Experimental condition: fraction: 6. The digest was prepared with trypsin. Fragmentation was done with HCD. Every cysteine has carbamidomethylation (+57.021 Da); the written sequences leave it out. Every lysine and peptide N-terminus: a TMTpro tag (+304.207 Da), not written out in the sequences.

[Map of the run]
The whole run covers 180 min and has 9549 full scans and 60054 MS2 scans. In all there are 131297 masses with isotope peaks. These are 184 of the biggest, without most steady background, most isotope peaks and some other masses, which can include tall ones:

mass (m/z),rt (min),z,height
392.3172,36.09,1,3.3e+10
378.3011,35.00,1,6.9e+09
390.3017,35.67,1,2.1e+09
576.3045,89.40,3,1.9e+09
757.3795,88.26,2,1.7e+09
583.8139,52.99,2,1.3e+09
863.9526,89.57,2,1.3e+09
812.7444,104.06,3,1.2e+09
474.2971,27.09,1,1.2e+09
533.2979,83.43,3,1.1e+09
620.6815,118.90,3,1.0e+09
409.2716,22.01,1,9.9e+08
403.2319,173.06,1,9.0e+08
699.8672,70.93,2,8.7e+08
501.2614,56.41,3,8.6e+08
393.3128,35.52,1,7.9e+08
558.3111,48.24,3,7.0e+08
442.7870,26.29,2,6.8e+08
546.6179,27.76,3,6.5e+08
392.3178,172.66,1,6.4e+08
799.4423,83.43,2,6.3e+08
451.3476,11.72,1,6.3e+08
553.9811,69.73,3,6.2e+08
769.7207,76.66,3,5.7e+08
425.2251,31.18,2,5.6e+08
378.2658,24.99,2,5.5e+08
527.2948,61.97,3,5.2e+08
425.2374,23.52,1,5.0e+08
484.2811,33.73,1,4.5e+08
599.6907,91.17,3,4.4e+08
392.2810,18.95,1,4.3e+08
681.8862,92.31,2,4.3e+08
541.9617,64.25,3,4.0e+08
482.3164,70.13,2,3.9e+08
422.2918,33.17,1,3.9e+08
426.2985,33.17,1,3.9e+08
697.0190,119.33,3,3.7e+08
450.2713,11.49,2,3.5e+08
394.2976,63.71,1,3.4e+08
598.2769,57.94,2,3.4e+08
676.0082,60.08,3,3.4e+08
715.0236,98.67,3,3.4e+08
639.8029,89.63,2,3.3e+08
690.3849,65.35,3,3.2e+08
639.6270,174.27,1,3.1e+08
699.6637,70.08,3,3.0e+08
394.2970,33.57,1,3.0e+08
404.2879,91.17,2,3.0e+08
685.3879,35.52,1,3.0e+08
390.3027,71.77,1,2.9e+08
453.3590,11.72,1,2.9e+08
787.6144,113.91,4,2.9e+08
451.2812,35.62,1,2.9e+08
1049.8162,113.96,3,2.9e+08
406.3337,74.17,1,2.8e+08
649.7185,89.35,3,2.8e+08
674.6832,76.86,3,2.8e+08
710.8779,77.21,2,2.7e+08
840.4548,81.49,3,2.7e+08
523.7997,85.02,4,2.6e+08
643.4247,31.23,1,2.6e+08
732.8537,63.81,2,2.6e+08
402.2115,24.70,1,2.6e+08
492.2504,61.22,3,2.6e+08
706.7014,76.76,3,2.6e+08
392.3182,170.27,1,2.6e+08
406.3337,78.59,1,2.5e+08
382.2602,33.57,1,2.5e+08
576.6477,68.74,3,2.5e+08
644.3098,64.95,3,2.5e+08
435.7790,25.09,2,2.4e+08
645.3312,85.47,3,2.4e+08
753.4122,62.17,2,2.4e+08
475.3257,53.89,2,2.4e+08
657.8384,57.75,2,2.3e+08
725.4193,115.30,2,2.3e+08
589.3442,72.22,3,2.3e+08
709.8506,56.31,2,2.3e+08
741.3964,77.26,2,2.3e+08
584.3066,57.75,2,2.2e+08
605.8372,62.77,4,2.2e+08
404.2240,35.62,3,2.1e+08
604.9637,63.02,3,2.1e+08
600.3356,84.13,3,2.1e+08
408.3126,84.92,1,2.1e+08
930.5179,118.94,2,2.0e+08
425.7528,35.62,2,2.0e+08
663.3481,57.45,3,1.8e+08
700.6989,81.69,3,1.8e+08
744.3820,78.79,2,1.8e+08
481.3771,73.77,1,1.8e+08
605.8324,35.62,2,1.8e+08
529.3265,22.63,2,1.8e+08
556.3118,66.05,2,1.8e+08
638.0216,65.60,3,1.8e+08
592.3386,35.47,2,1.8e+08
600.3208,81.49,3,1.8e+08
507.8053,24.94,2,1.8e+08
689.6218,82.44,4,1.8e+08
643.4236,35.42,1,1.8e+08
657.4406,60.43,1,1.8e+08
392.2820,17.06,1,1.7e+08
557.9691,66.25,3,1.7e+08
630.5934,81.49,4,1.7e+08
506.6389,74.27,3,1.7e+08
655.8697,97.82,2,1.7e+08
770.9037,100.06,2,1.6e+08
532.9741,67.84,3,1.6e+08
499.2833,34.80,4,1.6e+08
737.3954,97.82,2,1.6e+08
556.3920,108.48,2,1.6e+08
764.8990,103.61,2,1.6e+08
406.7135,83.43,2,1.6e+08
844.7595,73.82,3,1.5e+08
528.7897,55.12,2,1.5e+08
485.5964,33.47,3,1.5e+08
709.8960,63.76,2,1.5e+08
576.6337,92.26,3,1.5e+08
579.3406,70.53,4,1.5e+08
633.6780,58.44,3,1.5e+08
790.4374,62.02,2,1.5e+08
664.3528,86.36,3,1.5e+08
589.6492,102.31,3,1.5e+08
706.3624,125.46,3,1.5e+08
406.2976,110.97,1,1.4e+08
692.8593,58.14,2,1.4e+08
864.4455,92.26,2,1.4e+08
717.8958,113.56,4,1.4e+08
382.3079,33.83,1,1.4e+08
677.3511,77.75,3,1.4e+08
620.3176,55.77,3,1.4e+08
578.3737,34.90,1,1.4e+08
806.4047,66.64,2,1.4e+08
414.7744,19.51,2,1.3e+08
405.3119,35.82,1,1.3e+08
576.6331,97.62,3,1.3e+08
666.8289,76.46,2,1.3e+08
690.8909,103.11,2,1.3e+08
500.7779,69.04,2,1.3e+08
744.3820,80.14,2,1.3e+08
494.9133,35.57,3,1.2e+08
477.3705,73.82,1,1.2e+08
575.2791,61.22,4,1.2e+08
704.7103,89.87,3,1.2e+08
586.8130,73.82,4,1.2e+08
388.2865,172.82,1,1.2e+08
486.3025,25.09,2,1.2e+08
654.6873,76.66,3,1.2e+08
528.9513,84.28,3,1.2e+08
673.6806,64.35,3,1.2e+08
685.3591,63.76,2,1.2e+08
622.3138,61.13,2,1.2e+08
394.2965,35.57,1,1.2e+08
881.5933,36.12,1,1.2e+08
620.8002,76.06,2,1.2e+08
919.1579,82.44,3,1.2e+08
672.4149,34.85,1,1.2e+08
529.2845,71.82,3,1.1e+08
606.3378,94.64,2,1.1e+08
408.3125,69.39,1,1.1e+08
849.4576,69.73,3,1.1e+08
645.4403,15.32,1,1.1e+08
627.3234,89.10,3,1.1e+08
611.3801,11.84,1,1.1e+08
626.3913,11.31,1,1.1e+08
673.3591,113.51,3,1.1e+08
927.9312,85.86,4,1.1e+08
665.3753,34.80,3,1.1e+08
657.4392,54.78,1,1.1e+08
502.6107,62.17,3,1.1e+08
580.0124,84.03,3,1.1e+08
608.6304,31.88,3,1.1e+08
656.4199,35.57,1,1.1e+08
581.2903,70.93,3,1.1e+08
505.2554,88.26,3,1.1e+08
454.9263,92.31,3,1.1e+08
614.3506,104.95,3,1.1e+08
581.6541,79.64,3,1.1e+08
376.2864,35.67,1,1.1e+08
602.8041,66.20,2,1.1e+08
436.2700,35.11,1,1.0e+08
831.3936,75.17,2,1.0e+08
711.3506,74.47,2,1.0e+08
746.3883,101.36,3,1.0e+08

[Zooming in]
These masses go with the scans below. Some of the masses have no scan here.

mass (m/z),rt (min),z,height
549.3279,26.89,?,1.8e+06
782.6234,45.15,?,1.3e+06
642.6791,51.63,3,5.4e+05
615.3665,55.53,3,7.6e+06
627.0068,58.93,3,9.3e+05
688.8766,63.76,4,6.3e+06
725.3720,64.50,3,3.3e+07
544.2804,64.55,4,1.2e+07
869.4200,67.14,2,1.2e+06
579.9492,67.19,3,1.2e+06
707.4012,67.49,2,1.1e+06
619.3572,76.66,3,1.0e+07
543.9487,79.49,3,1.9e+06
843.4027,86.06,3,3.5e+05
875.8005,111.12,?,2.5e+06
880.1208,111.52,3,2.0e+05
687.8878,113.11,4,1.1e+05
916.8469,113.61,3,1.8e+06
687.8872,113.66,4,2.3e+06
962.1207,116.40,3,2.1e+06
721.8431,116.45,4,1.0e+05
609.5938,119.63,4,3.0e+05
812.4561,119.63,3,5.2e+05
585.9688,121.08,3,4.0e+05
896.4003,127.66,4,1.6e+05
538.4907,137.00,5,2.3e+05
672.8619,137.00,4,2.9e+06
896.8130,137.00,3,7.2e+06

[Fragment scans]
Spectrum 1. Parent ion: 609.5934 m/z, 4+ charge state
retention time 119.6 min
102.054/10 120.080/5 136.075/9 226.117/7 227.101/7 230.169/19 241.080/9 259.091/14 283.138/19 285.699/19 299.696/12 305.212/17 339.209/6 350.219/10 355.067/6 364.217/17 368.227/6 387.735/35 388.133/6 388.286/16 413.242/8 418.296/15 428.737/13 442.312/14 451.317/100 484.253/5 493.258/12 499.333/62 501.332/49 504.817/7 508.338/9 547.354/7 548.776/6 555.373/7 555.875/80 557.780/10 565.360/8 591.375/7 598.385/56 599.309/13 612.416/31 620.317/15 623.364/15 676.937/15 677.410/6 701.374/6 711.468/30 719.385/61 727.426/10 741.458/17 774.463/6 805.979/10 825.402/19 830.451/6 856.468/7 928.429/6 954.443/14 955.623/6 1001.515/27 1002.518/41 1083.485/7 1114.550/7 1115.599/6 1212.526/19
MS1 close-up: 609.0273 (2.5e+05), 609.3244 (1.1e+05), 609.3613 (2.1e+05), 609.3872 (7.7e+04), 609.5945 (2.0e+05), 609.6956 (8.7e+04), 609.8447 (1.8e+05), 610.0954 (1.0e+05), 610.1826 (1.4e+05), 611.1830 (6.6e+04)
Peak assignments:
- y1 +K, 451.32
- y2^2 +K, 442.31
- y3^2 +N, 499.33
- y4^2 +L, 555.88
- y5^2 +I, 612.42
- y6^2 +E, 676.94
- y7^2 +E, 741.46
- y8^2 +E, 805.98
- b1 +L, 418.30
- b2 +T[+79.9663], 599.31
- b4 +PE, 825.40
- b5 +E, 954.44
- b6 +E, 1083.49
- b7 +E, 1212.53
- b2-H3PO4, 501.33
- b3-H3PO4, 598.39
- b4-H3PO4, 727.43
- b5-H3PO4, 856.47
- b7-H3PO4, 1114.55
- int(PE), 227.10
- int(EE-H2O), 241.08
- int(EE), 259.09
- int(EEE), 388.13
- Imm-E, 102.05
- intact tag, 305.21
Rank 1: LT[+79.9663]PEEEEILNKK, probability 99%

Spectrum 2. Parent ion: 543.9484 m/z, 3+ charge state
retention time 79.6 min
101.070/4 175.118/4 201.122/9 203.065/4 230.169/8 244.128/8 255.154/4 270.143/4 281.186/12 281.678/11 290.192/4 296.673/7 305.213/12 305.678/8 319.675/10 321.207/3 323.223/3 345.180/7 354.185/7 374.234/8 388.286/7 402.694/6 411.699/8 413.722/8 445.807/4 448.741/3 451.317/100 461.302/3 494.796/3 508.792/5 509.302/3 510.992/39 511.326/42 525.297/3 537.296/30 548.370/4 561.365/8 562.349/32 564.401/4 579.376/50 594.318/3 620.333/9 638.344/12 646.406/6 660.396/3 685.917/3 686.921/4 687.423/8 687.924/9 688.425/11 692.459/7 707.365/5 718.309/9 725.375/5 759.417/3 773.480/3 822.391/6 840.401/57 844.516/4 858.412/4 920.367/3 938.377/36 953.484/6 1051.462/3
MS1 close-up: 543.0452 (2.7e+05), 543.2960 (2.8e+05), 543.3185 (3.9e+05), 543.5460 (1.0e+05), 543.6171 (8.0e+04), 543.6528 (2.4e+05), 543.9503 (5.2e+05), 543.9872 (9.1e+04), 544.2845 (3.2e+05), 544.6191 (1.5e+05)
Peak assignments:
- y1 +K, 451.32
- y2 +Q, 579.38
- y2^2, 290.19
- y3 +L, 692.46
- b5, 938.38
- b6 +L, 1051.46
- y2-H2O, 561.37
- y2-NH3, 562.35
- y2-NH3^2, 281.68
- b2-H3PO4, 537.30
- b3-H3PO4, 638.34
- b3-H2O, 718.31
- b4-H3PO4, 725.38
- b5-H3PO4, 840.40
- b5-H2O, 920.37
- b6-H3PO4, 953.48
- int(SD), 203.07
- Imm-Q, 101.07
- intact tag, 305.21
Rank 1: S[+79.9663]YTSDLQK, probability 40%

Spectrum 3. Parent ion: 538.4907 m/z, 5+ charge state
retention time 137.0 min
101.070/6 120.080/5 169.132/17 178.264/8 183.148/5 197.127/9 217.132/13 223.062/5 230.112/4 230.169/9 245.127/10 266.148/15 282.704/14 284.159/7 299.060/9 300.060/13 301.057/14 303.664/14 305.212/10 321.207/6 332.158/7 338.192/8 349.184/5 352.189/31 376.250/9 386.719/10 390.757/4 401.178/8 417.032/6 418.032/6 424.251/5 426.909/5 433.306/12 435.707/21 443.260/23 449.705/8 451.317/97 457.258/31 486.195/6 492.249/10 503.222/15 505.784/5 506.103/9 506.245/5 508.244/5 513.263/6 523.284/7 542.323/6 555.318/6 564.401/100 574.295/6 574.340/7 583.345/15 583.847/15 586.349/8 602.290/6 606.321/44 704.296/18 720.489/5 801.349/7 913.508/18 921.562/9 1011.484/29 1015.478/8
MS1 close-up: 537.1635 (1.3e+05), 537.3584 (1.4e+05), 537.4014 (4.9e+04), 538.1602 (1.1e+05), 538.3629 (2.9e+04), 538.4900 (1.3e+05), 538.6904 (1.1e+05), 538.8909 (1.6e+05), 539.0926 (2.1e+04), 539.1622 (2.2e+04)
Peak assignments:
- y1 +K, 451.32
- y2 +L, 564.40
- y2^2, 282.70
- y4 +GV, 720.49
- y6 +SN, 921.56
- y8^2 +PF, 583.35
- b1 +A, 376.25
- b2 +M[+15.9949], 523.28
- b3 +T[+79.9663], 704.30
- b4 +P, 801.35
- b6 +PL, 1011.48
- y1-H2O, 433.31
- y8-H2O^2, 574.34
- b3-H3PO4, 606.32
- b6-H3PO4, 913.51
- int(PV-CO), 169.13
- int(PV), 197.13
- int(PF-CO), 217.13
- int(TQ), 230.11
- int(PF), 245.13
- int(PVS-H2O), 266.15
- int(PVS), 284.16
- int(PFS), 332.16
- int(PFSNG), 503.22
- int(PVSTQ), 513.26
- int(PFSNGV), 602.29
- Imm-Q, 101.07
- Imm-F, 120.08
- intact tag, 305.21
- y8^2 M+1, 583.85
Rank 1: AM[+15.9949]T[+79.9663]PPLPVSTQPFSNGVLK, probability 99%

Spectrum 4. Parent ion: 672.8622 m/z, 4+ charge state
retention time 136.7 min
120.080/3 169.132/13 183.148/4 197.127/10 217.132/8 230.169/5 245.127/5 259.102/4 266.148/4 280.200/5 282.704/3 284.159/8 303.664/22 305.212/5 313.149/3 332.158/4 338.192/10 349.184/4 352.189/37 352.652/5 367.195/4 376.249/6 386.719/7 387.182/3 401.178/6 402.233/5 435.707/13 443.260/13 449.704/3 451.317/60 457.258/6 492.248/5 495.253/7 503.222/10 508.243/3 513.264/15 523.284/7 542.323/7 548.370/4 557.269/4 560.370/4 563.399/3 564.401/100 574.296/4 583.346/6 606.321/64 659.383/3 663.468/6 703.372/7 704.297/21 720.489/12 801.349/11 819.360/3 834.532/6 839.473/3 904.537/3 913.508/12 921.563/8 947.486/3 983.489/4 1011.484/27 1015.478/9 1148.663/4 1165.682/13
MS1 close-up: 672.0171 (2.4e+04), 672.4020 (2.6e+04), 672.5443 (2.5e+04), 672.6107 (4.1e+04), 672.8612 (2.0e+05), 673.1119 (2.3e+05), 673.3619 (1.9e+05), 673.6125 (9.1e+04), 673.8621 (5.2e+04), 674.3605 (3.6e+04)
The same neutral mass as scan 3, in a different charge state and at about the same time. The peaks in common include scan 3's b4, b6, y1, y2, y2^2, y4, y6 and y8^2.
Peak assignments:
- y1 +K, 451.32
- y2 +L, 564.40
- y2^2, 282.70
- y3 +V, 663.47
- y4 +G, 720.49
- y5 +N, 834.53
- y6 +S, 921.56
- y8 +PF, 1165.68
- y8^2, 583.35
- y13^2, 839.47
- b1 +A, 376.25
- b2 +M[+15.9949], 523.28
- b3 +T[+79.9663], 704.30
- b4 +P, 801.35
- b6 +PL, 1011.48
- y6-NH3, 904.54
- y8-NH3, 1148.66
- b3-H3PO4, 606.32
- b4-H3PO4, 703.37
- b6-H3PO4, 913.51
- b6-CH4SO, 947.49
- a6, 983.49
- int(PV-CO), 169.13
- int(PV), 197.13
- int(PF-CO), 217.13
- int(PF), 245.13
- int(SNG), 259.10
- int(PVS-H2O), 266.15
- int(PVS), 284.16
- int(PFS), 332.16
- int(PFSNG), 503.22
- int(PVSTQ), 513.26
- Imm-F, 120.08
- intact tag, 305.21
Rank 1: AM[+15.9949]T[+79.9663]PPLPVSTQPFSNGVLK, probability 99%

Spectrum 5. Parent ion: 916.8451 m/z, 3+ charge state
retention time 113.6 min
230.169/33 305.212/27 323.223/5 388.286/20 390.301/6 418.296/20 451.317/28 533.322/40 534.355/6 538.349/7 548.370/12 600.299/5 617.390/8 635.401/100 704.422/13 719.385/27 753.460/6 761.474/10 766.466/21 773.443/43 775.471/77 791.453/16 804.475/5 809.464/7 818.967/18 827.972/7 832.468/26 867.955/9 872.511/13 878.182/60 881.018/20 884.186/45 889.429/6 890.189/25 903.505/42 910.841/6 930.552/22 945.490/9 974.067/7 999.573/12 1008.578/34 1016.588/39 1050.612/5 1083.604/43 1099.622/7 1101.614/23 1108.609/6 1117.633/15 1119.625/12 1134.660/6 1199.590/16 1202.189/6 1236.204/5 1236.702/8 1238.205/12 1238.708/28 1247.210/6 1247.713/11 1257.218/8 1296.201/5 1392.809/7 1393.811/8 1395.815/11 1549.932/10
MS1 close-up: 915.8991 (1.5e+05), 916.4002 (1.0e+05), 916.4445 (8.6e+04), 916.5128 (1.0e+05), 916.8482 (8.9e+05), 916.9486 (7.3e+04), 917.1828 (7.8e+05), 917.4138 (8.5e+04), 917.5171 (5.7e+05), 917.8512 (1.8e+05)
Peak assignments:
- y1 +K, 451.32
- y2 +S, 538.35
- y3 +P, 635.40
- y5 +SS[+79.9663], 889.43
- y8 +PNV, 1199.59
- y8^2, 600.30
- y15^2, 1108.61
- b1 +L, 418.30
- b2 +D, 533.32
- b4 +GE, 719.39
- b5 +L, 832.47
- b6 +A, 903.51
- b7 +I, 1016.59
- b8 +T, 1117.63
- b9 +K, 1549.93
- b9^2, 775.47
- b11^2 +PN, 881.02
- b12^2 +V, 930.55
- b13^2 +S, 974.07
- y3-H2O, 617.39
- y4-H3PO4, 704.42
- y5-H3PO4, 791.45
- y8-H3PO4, 1101.61
- b8-H2O, 1099.62
- b9-H2O^2, 766.47
- b11-NH3^2, 872.51
- b14-H3PO4^2, 1008.58
- a1, 390.30
- a5, 804.48
- precursor-H3PO4^3, 884.19
- precursor-H2O^3, 910.84
- int(TK), 534.36
- intact tag, 305.21
Rank 1: LDGELAITKPNVSS[+79.9663]PSK, probability 98%

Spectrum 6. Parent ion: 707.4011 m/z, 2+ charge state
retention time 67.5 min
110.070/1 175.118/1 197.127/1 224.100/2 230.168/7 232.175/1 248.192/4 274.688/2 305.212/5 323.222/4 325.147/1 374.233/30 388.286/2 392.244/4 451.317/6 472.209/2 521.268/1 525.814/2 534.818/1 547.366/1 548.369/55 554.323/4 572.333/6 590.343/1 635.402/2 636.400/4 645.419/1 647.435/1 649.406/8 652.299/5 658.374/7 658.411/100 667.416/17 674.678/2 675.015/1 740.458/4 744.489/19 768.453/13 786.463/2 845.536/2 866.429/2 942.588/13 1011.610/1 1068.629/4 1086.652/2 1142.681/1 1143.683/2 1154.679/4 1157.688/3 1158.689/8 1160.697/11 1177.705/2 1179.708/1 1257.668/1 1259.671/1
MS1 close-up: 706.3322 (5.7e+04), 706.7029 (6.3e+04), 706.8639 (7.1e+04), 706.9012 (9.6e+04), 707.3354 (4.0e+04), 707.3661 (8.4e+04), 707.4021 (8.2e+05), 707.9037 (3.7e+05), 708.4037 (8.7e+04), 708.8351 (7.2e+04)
Peak assignments:
- y1 +K, 451.32
- y2 +P, 548.37
- y3 +V, 647.44
- y4 +P, 744.49
- y5 +T, 845.54
- y6 +P, 942.59
- b1 +S[+79.9663], 472.21
- b5, 866.43
- b3-H3PO4, 572.33
- b3-H2O, 652.30
- b5-H3PO4, 768.45
- precursor-H3PO4^2, 658.41
- int(PV), 197.13
- intact tag, 305.21
Rank 1: S[+79.9663]PTPVPK, probability 99%

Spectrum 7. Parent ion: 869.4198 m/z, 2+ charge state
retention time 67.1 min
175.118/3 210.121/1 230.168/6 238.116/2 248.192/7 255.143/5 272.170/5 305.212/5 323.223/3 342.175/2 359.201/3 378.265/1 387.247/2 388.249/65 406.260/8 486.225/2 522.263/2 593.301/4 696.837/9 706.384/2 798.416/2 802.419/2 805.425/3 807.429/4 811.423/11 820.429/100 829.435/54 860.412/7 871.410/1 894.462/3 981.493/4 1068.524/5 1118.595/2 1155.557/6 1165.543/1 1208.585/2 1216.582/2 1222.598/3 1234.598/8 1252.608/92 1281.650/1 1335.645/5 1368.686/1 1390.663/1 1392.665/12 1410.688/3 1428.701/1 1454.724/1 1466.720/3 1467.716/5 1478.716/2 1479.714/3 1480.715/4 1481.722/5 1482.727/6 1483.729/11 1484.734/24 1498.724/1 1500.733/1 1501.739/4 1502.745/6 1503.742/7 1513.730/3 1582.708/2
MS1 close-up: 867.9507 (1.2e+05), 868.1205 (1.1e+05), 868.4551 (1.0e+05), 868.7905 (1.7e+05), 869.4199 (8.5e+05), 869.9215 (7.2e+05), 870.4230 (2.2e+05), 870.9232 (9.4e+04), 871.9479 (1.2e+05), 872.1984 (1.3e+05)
Peak assignments:
- y1 +R, 175.12
- y2 +P, 272.17
- y3 +S, 359.20
- y4 +Y, 522.26
- y5 +A, 593.30
- y6 +L, 706.38
- y7 +T, 807.43
- y8 +S, 894.46
- y9 +S, 981.49
- y10 +S, 1068.52
- y11 +S, 1155.56
- y12 +P, 1252.61
- b1 +T[+79.9663], 486.23
- y2-NH3, 255.14
- y3-NH3, 342.18
- y12-H2O, 1234.60
- b9-H3PO4, 1118.60
- b10-H3PO4, 1281.65
- b11-H3PO4, 1368.69
- precursor-H3PO4^2, 820.43
- precursor-H2O^2, 860.41
- intact tag, 305.21
Rank 1: T[+79.9663]PSSSSTLAYSPR, probability 99%

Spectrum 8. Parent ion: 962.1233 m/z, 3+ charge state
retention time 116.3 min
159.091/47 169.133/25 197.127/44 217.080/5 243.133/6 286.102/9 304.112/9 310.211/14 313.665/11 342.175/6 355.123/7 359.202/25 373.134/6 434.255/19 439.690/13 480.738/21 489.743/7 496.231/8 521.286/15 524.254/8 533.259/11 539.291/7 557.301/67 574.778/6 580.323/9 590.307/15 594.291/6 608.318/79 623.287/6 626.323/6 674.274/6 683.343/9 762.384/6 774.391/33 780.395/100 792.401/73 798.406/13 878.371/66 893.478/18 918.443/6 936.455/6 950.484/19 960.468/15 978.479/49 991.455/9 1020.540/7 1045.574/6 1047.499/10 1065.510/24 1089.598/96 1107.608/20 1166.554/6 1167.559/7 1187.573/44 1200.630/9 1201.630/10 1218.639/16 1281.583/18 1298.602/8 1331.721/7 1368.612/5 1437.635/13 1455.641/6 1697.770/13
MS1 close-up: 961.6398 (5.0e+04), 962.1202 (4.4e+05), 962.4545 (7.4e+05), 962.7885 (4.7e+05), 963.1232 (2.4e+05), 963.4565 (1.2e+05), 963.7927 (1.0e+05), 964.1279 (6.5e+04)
Peak assignments:
- y3 +PSR, 359.20
- y5 +PT, 557.30
- y8 +PGS[+79.9663], 878.37
- y8^2, 439.69
- y9 +L, 991.46
- y9^2, 496.23
- y11 +PV, 1187.57
- y11^2, 594.29
- b1 +E, 434.26
- b2 +S, 521.29
- b3 +S, 608.32
- b5 +PS, 792.40
- b6 +W, 978.48
- b7 +S, 1065.51
- b8 +T, 1166.55
- b9 +D, 1281.58
- b10 +S, 1368.61
- b11 +S, 1455.64
- b13 +LE, 1697.77
- y3-NH3, 342.18
- y5-H2O, 539.29
- y6-H3PO4, 626.32
- y6-H3PO4^2, 313.67
- y7-H3PO4, 683.34
- y8-H3PO4, 780.40
- y9-H3PO4, 893.48
- y11-H3PO4, 1089.60
- y12-H3PO4, 1218.64
- y12-H2O, 1298.60
- y13-H3PO4, 1331.72
- b3-H2O, 590.31
- b5-H2O, 774.39
- b6-H2O, 960.47
- b7-H2O, 1047.50
- b11-H2O, 1437.64
- a3, 580.32
- a6, 950.48
- int(PV-CO), 169.13
- int(PV), 197.13
- int(TD), 217.08
- int(LE), 243.13
- int(STD-H2O), 286.10
- int(STD), 304.11
- int(PVL), 310.21
- int(PSWSTD), 674.27
- Imm-W, 159.09
- b8 M+1, 1167.56
Rank 1: ESSPSWSTDSSLEPVLPGS[+79.9663]PTPSR, probability 98%

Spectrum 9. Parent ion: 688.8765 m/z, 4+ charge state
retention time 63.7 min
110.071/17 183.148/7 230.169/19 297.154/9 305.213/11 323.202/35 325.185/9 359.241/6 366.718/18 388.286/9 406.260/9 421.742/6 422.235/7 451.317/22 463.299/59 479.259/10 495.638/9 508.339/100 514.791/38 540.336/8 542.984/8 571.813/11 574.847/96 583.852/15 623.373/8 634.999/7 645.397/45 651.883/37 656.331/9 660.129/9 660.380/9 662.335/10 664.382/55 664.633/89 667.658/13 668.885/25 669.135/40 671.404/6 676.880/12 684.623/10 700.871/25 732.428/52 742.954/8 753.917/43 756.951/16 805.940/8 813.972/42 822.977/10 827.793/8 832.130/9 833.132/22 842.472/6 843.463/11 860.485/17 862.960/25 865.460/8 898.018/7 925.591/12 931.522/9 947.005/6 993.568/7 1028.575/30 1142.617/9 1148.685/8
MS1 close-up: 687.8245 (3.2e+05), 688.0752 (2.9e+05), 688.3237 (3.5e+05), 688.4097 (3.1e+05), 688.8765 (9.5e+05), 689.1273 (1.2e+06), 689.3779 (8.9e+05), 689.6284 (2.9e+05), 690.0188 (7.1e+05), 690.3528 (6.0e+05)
Peak assignments:
- y1 +K, 451.32
- y2 +G, 508.34
- y3 +H, 645.40
- y3^2, 323.20
- y4 +S, 732.43
- y4^2, 366.72
- y5 +Q, 860.49
- y6 +A, 931.52
- y7 +P, 1028.58
- y7^2, 514.79
- y8 +N, 1142.62
- y8^2, 571.81
- y10^2 +PI, 676.88
- y12^2 +PG, 753.92
- b1 +T, 406.26
- b3 +SK, 925.59
- b3^2, 463.30
- b5^2 +PG, 540.34
- b8^2 +S[+79.9663]PG, 700.87
- b10^2 +PI, 805.94
- b11^2 +N, 862.96
- b13^2 +PA, 947.01
- y5-H2O, 842.47
- y5-NH3, 843.46
- y5-H2O^2, 421.74
- y5-NH3^2, 422.24
- y15-H3PO4^2, 865.46
- b6-H3PO4, 1148.69
- b6-H3PO4^2, 574.85
- b7-H3PO4^2, 623.37
- b8-H3PO4^2, 651.88
- b10-H3PO4^2, 756.95
- b11-H3PO4^2, 813.97
- b13-H3PO4^2, 898.02
- precursor-H3PO4^4, 664.38
- precursor-NH3^4, 684.62
- int(PAQ), 297.15
- int(PIN), 325.19
- int(PGPIN), 479.26
- Imm-H, 110.07
- intact tag, 305.21
- precursor-H3PO4^4 M+1, 664.63
Rank 1: TSKPGS[+79.9663]PGPINPAQSHGK, probability 99%

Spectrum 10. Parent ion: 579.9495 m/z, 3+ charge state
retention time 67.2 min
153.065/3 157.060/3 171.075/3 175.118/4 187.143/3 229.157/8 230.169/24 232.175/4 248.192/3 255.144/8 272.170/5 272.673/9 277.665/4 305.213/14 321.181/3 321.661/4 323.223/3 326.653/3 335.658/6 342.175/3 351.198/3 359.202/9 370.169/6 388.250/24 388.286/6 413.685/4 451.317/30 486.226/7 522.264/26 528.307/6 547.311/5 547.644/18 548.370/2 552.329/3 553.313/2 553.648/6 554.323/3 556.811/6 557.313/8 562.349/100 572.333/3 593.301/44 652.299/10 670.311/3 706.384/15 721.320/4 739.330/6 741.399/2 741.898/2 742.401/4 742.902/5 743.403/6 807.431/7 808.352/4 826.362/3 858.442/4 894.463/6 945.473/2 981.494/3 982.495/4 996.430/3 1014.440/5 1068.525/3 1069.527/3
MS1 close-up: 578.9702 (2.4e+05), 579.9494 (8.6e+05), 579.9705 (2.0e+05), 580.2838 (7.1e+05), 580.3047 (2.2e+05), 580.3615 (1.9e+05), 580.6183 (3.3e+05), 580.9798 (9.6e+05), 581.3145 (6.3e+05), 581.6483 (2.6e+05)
The same neutral mass as scan 7, in a different charge state and at about the same time. Recurring here: scan 7's y3, y4, y5, y6, y7, y8, y9 and y10.
Peak assignments:
- y1 +R, 175.12
- y2 +P, 272.17
- y3 +S, 359.20
- y4 +Y, 522.26
- y5 +A, 593.30
- y6 +L, 706.38
- y7 +T, 807.43
- y8 +S, 894.46
- y9 +S, 981.49
- y10 +S, 1068.53
- b1 +T[+79.9663], 486.23
- b3 +PS, 670.31
- y2-NH3, 255.14
- y3-NH3, 342.18
- b3-H3PO4, 572.33
- b3-H2O, 652.30
- b4-H2O, 739.33
- b5-H2O, 826.36
- b7-H2O, 1014.44
- intact tag, 305.21
- y9 M+1, 982.50
- y10 M+1, 1069.53
Rank 1: T[+79.9663]PSSSSTLAYSPR, probability 99%

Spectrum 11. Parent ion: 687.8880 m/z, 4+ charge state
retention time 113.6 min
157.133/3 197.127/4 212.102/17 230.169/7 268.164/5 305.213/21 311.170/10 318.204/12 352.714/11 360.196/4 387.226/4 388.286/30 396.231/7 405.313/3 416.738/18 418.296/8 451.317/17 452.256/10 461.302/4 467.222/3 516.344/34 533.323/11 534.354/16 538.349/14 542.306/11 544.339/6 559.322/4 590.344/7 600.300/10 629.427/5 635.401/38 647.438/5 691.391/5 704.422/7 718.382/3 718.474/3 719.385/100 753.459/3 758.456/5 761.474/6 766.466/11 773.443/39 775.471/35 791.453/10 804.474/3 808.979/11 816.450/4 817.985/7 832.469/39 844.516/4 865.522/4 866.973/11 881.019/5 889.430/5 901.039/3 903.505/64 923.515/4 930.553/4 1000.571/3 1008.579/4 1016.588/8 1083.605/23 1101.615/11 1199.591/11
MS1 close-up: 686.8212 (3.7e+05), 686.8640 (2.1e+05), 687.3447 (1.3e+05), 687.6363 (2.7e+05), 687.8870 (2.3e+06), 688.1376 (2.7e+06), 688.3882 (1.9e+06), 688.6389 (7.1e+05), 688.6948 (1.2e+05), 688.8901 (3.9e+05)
Same neutral mass as scan 5, in a different charge state and at about the same time. Shared peaks include scan 5's b11^2, b12^2, y1, y2, y3, y5, y8 and y8^2.
Peak assignments:
- y1 +K, 451.32
- y2 +S, 538.35
- y3 +P, 635.40
- y3^2, 318.20
- y5 +SS[+79.9663], 889.43
- y8 +PNV, 1199.59
- y8^2, 600.30
- y9^2 +K, 816.45
- y10^2 +T, 866.97
- y11^2 +I, 923.52
- b1 +L, 418.30
- b2 +D, 533.32
- b3 +G, 590.34
- b4 +E, 719.39
- b5 +L, 832.47
- b6 +A, 903.51
- b7 +I, 1016.59
- b9^2 +TK, 775.47
- b11^2 +PN, 881.02
- b12^2 +V, 930.55
- y4-H3PO4, 704.42
- y4-H3PO4^2, 352.71
- y5-H3PO4, 791.45
- y5-H3PO4^2, 396.23
- y8-H3PO4, 1101.62
- y10-H3PO4^2, 817.99
- b9-H2O^2, 766.47
- b14-H3PO4^2, 1008.58
- a4, 691.39
- a5, 804.47
- int(PN), 212.10
- int(PNV), 311.17
- int(TK-H2O), 516.34
- int(TK), 534.35
- int(ITK-H2O), 629.43
- int(ITK), 647.44
- int(AITK), 718.47
- intact tag, 305.21
Rank 1: LDGELAITKPNVSS[+79.9663]PSK, probability 98%

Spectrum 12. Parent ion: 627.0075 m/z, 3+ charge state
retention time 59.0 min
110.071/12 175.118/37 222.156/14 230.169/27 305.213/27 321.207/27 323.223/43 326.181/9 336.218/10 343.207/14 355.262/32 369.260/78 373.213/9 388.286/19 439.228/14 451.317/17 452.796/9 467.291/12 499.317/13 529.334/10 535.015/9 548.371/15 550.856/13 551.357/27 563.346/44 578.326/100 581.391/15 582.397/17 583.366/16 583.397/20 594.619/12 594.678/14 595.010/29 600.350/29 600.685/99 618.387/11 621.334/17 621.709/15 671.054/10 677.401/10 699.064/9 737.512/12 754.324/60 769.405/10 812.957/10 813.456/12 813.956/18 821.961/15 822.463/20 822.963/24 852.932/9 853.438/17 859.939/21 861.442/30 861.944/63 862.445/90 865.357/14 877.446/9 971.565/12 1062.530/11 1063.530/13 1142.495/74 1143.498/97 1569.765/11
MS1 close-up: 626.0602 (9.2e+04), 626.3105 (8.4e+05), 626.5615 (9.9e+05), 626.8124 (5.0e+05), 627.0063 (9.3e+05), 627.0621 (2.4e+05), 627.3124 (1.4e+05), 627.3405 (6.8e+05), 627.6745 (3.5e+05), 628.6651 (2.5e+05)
Peak assignments:
- y1 +R, 175.12
- y3 +PA, 343.21
- y6 +PY[+79.9663]A, 754.32
- y9 +PYQ, 1142.50
- b1 +K, 737.51
- b1^2, 369.26
- b3^2 +PY, 499.32
- b4^2 +Q, 563.35
- y3-NH3, 326.18
- y7-NH3, 865.36
- precursor-NH3^3, 621.33
- intact tag, 305.21
- y9 M+1, 1143.50
Rank 1: KPYQPY[+79.9663]APAR, probability 98%

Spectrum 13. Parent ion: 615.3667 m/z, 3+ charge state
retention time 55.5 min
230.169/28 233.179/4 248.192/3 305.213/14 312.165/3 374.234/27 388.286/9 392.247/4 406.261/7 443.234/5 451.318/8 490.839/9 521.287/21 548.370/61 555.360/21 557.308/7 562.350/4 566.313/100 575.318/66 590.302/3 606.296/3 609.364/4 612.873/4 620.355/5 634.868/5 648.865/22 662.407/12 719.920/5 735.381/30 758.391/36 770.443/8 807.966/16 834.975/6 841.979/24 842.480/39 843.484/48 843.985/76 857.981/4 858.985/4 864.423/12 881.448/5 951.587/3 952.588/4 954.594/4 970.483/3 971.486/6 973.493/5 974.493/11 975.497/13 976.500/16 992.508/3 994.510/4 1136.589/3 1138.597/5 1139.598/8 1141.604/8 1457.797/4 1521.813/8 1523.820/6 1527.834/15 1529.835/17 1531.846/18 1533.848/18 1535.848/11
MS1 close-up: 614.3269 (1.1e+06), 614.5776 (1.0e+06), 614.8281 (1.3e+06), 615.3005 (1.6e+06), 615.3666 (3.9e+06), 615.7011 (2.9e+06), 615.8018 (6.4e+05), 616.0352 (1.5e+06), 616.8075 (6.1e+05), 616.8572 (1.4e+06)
Peak assignments: none made
Rank 1: none found

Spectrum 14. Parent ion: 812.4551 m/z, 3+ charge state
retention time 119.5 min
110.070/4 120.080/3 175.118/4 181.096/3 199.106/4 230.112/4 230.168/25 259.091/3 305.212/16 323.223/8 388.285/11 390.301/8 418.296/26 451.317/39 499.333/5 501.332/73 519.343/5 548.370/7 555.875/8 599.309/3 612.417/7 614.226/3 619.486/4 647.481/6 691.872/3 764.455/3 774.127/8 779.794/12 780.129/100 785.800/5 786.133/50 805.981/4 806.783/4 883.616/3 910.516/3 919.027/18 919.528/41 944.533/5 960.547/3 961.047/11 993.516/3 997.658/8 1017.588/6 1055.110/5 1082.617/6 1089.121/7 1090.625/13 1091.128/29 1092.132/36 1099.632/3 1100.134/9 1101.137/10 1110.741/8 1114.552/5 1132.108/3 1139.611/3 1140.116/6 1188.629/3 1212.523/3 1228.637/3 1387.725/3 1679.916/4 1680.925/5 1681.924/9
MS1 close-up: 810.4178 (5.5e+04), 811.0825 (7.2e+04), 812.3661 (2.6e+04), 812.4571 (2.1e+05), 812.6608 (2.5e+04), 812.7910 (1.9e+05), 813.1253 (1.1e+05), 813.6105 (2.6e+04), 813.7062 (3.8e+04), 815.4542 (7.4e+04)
Same neutral mass as scan 1, at another charge and at about the same time. Recurring here: scan 1's b1, b2, b7, y1, y3^2, y4^2, y5^2 and y8^2.
Peak assignments:
- y1 +K, 451.32
- y2 +K, 883.62
- y3 +N, 997.66
- y3^2, 499.33
- y4 +L, 1110.74
- y4^2, 555.88
- y5^2 +I, 612.42
- y8^2 +EEE, 805.98
- y10^2 +PE, 919.03
- b1 +L, 418.30
- b2 +T[+79.9663], 599.31
- b7, 1212.52
- y10-NH3^2, 910.52
- y11-H3PO4^2, 960.55
- b2-H3PO4, 501.33
- b7-H3PO4, 1114.55
- a1, 390.30
- precursor-H3PO4^3, 779.79
- precursor-NH3^3, 806.78
- int(PEEEE), 614.23
- intact tag, 305.21
Rank 1: LT[+79.9663]PEEEEILNKK, probability 99%

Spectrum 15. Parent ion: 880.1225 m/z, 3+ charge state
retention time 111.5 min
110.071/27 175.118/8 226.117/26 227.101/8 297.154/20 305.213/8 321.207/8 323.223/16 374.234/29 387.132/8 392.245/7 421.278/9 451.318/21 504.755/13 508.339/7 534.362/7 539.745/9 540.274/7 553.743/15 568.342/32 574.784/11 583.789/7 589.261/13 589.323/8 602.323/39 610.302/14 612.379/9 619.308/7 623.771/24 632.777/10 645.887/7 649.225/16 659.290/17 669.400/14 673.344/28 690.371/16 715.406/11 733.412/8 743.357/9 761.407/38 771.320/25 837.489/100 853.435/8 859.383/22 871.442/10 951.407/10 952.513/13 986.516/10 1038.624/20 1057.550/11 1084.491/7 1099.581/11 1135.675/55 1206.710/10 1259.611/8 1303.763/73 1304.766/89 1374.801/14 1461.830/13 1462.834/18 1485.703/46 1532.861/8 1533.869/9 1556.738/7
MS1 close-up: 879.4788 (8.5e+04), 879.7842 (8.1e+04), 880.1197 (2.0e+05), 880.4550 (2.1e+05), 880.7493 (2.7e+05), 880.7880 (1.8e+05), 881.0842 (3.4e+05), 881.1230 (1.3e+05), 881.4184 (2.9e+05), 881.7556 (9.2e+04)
Peak assignments:
- y1 +R, 175.12
- y6, 602.32
- y7 +I, 715.41
- y10 +PLL, 1038.62
- y11 +P, 1135.68
- y11^2, 568.34
- y12 +A, 1206.71
- y13 +P, 1303.76
- y14 +A, 1374.80
- y15 +S, 1461.83
- y16 +A, 1532.86
- b1 +S, 392.25
- b4 +PS[+79.9663]D, 771.32
- b7^2 +PTH, 553.74
- b8^2 +A, 589.26
- b9^2 +S, 632.78
- b4-H3PO4, 673.34
- b6-H3PO4, 871.44
- b6-H2O, 951.41
- b7-H3PO4^2, 504.76
- b8-H3PO4^2, 540.27
- b9-H3PO4^2, 583.79
- b9-H2O^2, 623.77
- b10-H3PO4^2, 619.31
- b10-H2O^2, 659.29
- int(PPLL), 421.28
- int(PPLLI), 534.36
- Imm-H, 110.07
- intact tag, 305.21
- y13 M+1, 1304.77
- y15 M+1, 1462.83
- y16 M+1, 1533.87
Rank 1: SPS[+79.9663]DPTHASAPAPPLLIPAASTR, probability 65%; else S[+79.9663]PSDPTHASAPAPPLLIPAASTR, probability 35%

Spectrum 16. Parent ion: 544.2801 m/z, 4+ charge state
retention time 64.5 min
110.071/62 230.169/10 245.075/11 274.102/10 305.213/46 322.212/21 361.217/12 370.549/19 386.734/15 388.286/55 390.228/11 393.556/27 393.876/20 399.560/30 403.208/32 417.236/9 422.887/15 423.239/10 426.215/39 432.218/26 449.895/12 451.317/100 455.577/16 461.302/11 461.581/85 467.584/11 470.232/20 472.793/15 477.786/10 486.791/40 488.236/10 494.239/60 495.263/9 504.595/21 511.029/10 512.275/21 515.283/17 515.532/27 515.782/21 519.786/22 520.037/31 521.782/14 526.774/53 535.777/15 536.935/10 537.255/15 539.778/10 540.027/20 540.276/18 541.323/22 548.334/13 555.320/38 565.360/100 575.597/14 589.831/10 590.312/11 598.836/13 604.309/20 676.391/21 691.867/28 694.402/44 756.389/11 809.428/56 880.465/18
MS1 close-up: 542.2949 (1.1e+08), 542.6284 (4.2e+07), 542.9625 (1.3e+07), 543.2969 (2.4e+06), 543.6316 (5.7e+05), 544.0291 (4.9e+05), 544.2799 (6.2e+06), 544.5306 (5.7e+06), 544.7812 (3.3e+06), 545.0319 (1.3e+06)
Peak assignments:
- y1 +K, 451.32
- y2 +N, 565.36
- y3 +E, 694.40
- y4 +D, 809.43
- y5 +A, 880.47
- b6^2, 535.78
- b7^2 +H, 604.31
- b7^3, 403.21
- b8^3 +S, 432.22
- b10^3 +AD, 494.24
- b11^3 +E, 537.26
- y2-NH3, 548.33
- y3-H2O, 676.39
- b3-H3PO4^2, 322.21
- b4-H3PO4^2, 386.73
- b5-H2O^2, 470.23
- b6-H3PO4^2, 486.79
- b6-H2O^2, 526.77
- b7-H3PO4^2, 555.32
- b8-H3PO4^2, 598.84
- b10-H3PO4^2, 691.87
- b11-H3PO4^2, 756.39
- precursor-H3PO4^4, 519.79
- precursor-H2O^4, 539.78
- precursor-NH3^4, 540.03
- int(DE), 245.08
- int(SAD), 274.10
- Imm-H, 110.07
- intact tag, 305.21
- precursor-H3PO4^4 M+1, 520.04
- precursor-NH3^4 M+1, 540.28
Rank 1: RLS[+79.9663]ESLHSADENK, probability 95%

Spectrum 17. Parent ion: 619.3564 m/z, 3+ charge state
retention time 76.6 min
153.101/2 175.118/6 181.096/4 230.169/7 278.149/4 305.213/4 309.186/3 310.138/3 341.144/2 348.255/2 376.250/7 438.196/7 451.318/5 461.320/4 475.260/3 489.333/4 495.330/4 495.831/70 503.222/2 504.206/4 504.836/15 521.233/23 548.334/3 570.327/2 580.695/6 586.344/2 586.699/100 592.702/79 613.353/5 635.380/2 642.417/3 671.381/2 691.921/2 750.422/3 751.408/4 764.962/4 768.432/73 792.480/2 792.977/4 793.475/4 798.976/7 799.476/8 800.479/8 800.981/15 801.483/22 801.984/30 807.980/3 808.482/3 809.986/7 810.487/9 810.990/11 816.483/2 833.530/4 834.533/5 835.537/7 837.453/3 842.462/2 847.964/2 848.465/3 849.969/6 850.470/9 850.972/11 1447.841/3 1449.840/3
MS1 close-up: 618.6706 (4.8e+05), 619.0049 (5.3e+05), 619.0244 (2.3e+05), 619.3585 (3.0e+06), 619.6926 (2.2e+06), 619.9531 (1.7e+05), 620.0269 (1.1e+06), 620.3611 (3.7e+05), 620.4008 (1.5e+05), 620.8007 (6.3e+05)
Peak assignments:
- y1 +R, 175.12
- y4 +SVN, 475.26
- y6 +PV, 671.38
- y7 +P, 768.43
- b1 +A, 376.25
- b2 +I, 489.33
- b3^2 +K, 461.32
- y7-H2O, 750.42
- y7-NH3, 751.41
- y8-H3PO4, 837.45
- y9-H3PO4^2, 635.38
- y10-H3PO4^2, 691.92
- b4-H3PO4^2, 495.83
- b7-H3PO4^2, 642.42
- b10-H3PO4^2, 792.48
- a1, 348.26
- precursor-H3PO4^3, 586.70
- precursor-H2O^3, 613.35
- intact tag, 305.21
- b10-H3PO4^2 M+1, 792.98
- b10-H3PO4^2 M+2, 793.48
Rank 1: AIKS[+79.9663]PPVSVNR, probability 99%

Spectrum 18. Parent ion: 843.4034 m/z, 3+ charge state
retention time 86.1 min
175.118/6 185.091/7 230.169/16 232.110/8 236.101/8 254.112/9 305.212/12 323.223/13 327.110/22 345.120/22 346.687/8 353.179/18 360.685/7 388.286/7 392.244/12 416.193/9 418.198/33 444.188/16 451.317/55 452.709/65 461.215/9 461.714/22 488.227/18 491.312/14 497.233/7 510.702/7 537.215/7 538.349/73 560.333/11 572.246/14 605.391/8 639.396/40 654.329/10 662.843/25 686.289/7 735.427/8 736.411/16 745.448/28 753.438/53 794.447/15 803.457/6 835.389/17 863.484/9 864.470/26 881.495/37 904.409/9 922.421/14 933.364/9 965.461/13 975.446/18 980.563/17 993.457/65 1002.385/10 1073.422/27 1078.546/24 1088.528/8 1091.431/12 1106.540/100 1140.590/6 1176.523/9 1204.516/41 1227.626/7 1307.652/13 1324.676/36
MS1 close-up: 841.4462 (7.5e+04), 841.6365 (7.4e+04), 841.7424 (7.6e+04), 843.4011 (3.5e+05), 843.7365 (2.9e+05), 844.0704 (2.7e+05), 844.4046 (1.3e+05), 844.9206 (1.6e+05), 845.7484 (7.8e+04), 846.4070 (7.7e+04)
Peak assignments:
- y1 +K, 451.32
- y2 +S, 538.35
- y3 +T, 639.40
- y4 +N, 753.44
- y5 +Q, 881.50
- y6 +V, 980.56
- y7 +C, 1140.59
- y8 +S, 1227.63
- y9 +P, 1324.68
- y9^2, 662.84
- b1 +S, 392.24
- b2 +V, 491.31
- b5 +S[+79.9663]CD, 933.36
- b7 +SA, 1091.43
- b8 +L, 1204.52
- y4-H2O, 735.43
- y4-NH3, 736.41
- y5-H2O, 863.48
- y5-NH3, 864.47
- y9-NH3, 1307.65
- y9-NH3^2, 654.33
- b3-H3PO4, 560.33
- b5-H3PO4, 835.39
- b6-H3PO4, 922.42
- b6-H2O, 1002.39
- b7-H3PO4, 993.46
- b7-H2O, 1073.42
- b8-H3PO4, 1106.54
- a8, 1176.52
- int(PS), 185.09
- int(PSC-H2O), 327.11
- int(PSC), 345.12
- int(PSCV), 444.19
- int(PSCVQ), 572.25
- int(PSCVQN), 686.29
- intact tag, 305.21
Rank 1: SVS[+79.9663]CDSALPSCVQNTSK, probability 99%

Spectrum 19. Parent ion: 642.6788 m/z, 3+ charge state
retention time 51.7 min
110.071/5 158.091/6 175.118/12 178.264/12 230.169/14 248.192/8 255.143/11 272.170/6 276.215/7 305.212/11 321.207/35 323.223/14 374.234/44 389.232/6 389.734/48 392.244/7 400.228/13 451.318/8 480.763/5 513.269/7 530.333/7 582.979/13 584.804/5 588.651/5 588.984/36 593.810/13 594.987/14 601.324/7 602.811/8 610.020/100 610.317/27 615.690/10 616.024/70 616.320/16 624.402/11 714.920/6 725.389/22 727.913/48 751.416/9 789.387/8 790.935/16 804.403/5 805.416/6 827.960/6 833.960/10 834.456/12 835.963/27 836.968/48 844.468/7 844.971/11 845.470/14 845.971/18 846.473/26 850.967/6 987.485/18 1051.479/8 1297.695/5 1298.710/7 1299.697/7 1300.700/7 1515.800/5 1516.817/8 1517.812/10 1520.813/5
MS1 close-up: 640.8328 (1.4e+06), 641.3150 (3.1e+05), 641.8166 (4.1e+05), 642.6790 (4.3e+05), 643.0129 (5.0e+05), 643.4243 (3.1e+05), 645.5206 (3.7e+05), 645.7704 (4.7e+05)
Peak assignments:
- y1 +R, 175.12
- y2 +P, 272.17
- y3 +Q, 400.23
- y6 +PVE, 725.39
- y10^2, 727.91
- b5^2, 601.32
- y1-NH3, 158.09
- y2-NH3, 255.14
- b8-H3PO4^2, 714.92
- precursor-H3PO4^3, 610.02
- intact tag, 305.21
Rank 1: S[+79.9663]PAKEPVEQPR, probability 98%

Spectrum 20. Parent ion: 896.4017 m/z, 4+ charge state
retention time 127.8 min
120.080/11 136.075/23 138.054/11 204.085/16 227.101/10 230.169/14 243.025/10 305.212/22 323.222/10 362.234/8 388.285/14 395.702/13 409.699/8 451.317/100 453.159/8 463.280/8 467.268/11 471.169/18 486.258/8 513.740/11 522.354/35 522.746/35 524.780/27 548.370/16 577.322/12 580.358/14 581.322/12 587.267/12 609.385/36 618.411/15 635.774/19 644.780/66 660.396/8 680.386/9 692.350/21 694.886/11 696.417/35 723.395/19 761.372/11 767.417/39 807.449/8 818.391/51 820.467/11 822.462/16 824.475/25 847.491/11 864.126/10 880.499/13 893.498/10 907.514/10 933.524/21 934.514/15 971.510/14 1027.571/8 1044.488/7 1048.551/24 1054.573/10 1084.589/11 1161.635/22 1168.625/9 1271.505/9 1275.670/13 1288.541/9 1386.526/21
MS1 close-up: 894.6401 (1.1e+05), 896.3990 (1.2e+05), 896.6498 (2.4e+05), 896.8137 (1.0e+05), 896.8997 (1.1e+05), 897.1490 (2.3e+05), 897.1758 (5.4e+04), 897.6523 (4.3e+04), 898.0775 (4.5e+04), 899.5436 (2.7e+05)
Peak assignments:
- y1 +K, 451.32
- y2 +A, 522.35
- y3 +S, 609.39
- y4 +S, 696.42
- y5 +Q, 824.48
- y6 +M[+15.9949], 971.51
- y6^2, 486.26
- b1 +G, 362.23
- b2 +T, 463.28
- b4 +GG, 577.32
- b5 +D, 692.35
- b10, 1271.51
- b11 +D, 1386.53
- y5-NH3, 807.45
- y6-CH4SO, 907.51
- y7-CH4SO, 1054.57
- y8-CH4SO, 1168.63
- b6-H3PO4, 761.37
- b7-H3PO4, 818.39
- b9-H3PO4, 1044.49
- int(PEED), 471.17
- Imm-F, 120.08
- Imm-Y, 136.08
- intact tag, 305.21
Rank 1: GTGGDS[+79.9663]GPEEDYLSLGAEACNFM[+15.9949]QSSAK, probability 98%

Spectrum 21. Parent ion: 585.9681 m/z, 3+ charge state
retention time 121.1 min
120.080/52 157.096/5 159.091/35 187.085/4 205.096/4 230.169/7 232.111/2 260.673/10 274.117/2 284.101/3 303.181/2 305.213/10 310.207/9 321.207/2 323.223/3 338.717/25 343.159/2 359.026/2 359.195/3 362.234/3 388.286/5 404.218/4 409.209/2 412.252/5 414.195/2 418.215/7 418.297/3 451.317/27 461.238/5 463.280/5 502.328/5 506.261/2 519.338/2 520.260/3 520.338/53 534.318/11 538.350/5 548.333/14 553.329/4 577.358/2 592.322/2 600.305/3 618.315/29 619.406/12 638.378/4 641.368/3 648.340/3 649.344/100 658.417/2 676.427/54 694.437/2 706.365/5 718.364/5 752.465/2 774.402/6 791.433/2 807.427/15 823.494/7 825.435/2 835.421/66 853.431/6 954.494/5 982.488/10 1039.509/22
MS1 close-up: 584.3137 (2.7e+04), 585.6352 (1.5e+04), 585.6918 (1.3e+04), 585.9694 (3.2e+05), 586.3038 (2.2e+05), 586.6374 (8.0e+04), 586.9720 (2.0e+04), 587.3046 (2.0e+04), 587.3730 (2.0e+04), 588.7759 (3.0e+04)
Peak assignments:
- y1 +K, 451.32
- y2 +S[+79.9663], 618.32
- y3^2 +V, 359.20
- y4 +G, 774.40
- y5^2 +F, 461.24
- b1 +G, 362.23
- b2 +T, 463.28
- b3 +A, 534.32
- b4 +D, 649.34
- b5 +W, 835.42
- b6 +F, 982.49
- b7 +G, 1039.51
- y2-H3PO4, 520.34
- y2-H2O, 600.31
- y2-H3PO4^2, 260.67
- y3-H3PO4, 619.41
- y3-H3PO4^2, 310.21
- y4-H3PO4, 676.43
- y4-H3PO4^2, 338.72
- y5-H3PO4, 823.49
- y5-H3PO4^2, 412.25
- a5, 807.43
- a6, 954.49
- int(GV), 157.10
- int(FG), 205.10
- Imm-F, 120.08
- Imm-W, 159.09
- intact tag, 305.21
Rank 1: GTADWFGVS[+79.9663]K, probability 99%

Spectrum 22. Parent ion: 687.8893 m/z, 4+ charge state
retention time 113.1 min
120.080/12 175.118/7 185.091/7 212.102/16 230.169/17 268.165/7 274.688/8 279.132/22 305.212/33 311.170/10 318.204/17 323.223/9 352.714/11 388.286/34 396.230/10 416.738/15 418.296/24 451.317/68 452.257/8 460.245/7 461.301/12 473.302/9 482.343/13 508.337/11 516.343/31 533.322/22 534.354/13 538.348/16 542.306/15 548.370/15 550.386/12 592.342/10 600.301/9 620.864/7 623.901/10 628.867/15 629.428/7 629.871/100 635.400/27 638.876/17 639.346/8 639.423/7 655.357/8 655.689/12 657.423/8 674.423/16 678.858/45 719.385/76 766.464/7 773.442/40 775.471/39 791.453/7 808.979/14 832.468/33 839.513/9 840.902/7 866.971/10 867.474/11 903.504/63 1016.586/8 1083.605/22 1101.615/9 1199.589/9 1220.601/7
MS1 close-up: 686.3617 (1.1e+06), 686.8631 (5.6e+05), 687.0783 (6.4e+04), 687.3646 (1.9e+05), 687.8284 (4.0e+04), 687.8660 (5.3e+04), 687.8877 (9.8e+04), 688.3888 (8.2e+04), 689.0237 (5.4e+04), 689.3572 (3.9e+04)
Same precursor as scan 11. Shared peaks include that scan's b9^2, y1, y2, y3, y3^2, y8, y8^2 and y10^2.
Peak assignments:
- y1 +K, 451.32
- y2 +S, 538.35
- y3 +P, 635.40
- y3^2, 318.20
- y8, 1199.59
- y8^2, 600.30
- y10^2 +TK, 866.97
- b1 +L, 418.30
- b2 +D, 533.32
- b4 +GE, 719.39
- b5 +L, 832.47
- b6 +A, 903.50
- b7 +I, 1016.59
- b9^2 +TK, 775.47
- y4-H3PO4^2, 352.71
- y5-H3PO4, 791.45
- y5-H3PO4^2, 396.23
- y8-H3PO4, 1101.62
- b9-H2O^2, 766.46
- int(PNV), 311.17
- intact tag, 305.21
- y10^2 M+1, 867.47
Rank 1: LDGELAITKPNVSS[+79.9663]PSK, probability 95%

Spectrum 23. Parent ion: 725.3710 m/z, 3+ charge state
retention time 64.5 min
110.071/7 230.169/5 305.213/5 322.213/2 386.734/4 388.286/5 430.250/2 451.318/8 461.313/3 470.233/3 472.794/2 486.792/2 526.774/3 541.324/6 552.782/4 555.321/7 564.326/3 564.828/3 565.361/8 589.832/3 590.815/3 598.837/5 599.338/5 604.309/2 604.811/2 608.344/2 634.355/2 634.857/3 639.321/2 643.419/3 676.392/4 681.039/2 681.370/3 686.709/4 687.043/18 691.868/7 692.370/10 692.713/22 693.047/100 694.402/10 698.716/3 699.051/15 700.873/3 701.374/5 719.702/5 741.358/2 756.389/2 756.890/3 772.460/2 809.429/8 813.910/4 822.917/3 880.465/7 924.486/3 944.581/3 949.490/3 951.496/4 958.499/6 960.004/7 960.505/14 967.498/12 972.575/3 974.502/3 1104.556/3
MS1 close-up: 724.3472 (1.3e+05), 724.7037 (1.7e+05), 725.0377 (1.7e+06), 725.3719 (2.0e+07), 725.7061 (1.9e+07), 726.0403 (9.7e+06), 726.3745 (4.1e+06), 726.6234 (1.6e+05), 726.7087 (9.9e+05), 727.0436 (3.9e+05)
The same neutral mass as scan 16, in a different charge state and at about the same time. Recurring here: that scan's b7^2, y1, y2, y3, y4 and y5.
Peak assignments:
- y1 +K, 451.32
- y2 +N, 565.36
- y3 +E, 694.40
- y4 +D, 809.43
- y5 +A, 880.47
- y6 +S, 967.50
- y7 +H, 1104.56
- y7^2, 552.78
- b1 +R, 461.31
- b7^2, 604.31
- y3-H2O, 676.39
- y6-H2O, 949.49
- b3-H3PO4, 643.42
- b3-H3PO4^2, 322.21
- b4-H3PO4, 772.46
- b4-H3PO4^2, 386.73
- b5-H3PO4^2, 430.25
- b5-H2O^2, 470.23
- b6-H3PO4, 972.58
- b6-H3PO4^2, 486.79
- b6-H2O^2, 526.77
- b7-H3PO4^2, 555.32
- b8-H3PO4^2, 598.84
- b9-H3PO4^2, 634.36
- b10-H3PO4^2, 691.87
- b11-H3PO4^2, 756.39
- precursor-H3PO4^3, 692.71
- precursor-NH3^3, 719.70
- Imm-H, 110.07
- intact tag, 305.21
- b8-H3PO4^2 M+1, 599.34
- b7^2 M+1, 604.81
- b10-H3PO4^2 M+1, 692.37
- b11-H3PO4^2 M+1, 756.89
Rank 1: RLS[+79.9663]ESLHSADENK, probability 95%

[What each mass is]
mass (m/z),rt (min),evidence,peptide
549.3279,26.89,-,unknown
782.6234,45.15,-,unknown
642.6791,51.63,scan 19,S[+79.9663]PAKEPVEQPR
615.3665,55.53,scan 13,unknown
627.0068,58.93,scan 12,KPYQPY[+79.9663]APAR
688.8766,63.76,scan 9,TSKPGS[+79.9663]PGPINPAQSHGK
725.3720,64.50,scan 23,RLS[+79.9663]ESLHSADENK
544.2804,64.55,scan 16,RLS[+79.9663]ESLHSADENK
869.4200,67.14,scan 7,T[+79.9663]PSSSSTLAYSPR
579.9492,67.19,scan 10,T[+79.9663]PSSSSTLAYSPR
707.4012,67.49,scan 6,S[+79.9663]PTPVPK
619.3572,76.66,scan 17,AIKS[+79.9663]PPVSVNR
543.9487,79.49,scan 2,S[+79.9663]YTSDLQK (only a guess)
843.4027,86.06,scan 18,SVS[+79.9663]CDSALPSCVQNTSK
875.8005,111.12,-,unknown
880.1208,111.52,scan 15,SPS[+79.9663]DPTHASAPAPPLLIPAASTR (site uncertain)
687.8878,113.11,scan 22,LDGELAITKPNVSS[+79.9663]PSK
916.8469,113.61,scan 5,LDGELAITKPNVSS[+79.9663]PSK
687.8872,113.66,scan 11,LDGELAITKPNVSS[+79.9663]PSK
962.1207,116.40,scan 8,ESSPSWSTDSSLEPVLPGS[+79.9663]PTPSR
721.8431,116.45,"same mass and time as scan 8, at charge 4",ESSPSWSTDSSLEPVLPGS[+79.9663]PTPSR
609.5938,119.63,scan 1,LT[+79.9663]PEEEEILNKK
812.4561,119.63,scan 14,LT[+79.9663]PEEEEILNKK
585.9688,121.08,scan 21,GTADWFGVS[+79.9663]K
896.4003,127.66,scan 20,GTGGDS[+79.9663]GPEEDYLSLGAEACNFM[+15.9949]QSSAK
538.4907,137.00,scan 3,AM[+15.9949]T[+79.9663]PPLPVSTQPFSNGVLK
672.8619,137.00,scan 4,AM[+15.9949]T[+79.9663]PPLPVSTQPFSNGVLK
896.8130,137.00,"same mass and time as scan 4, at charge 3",AM[+15.9949]T[+79.9663]PPLPVSTQPFSNGVLK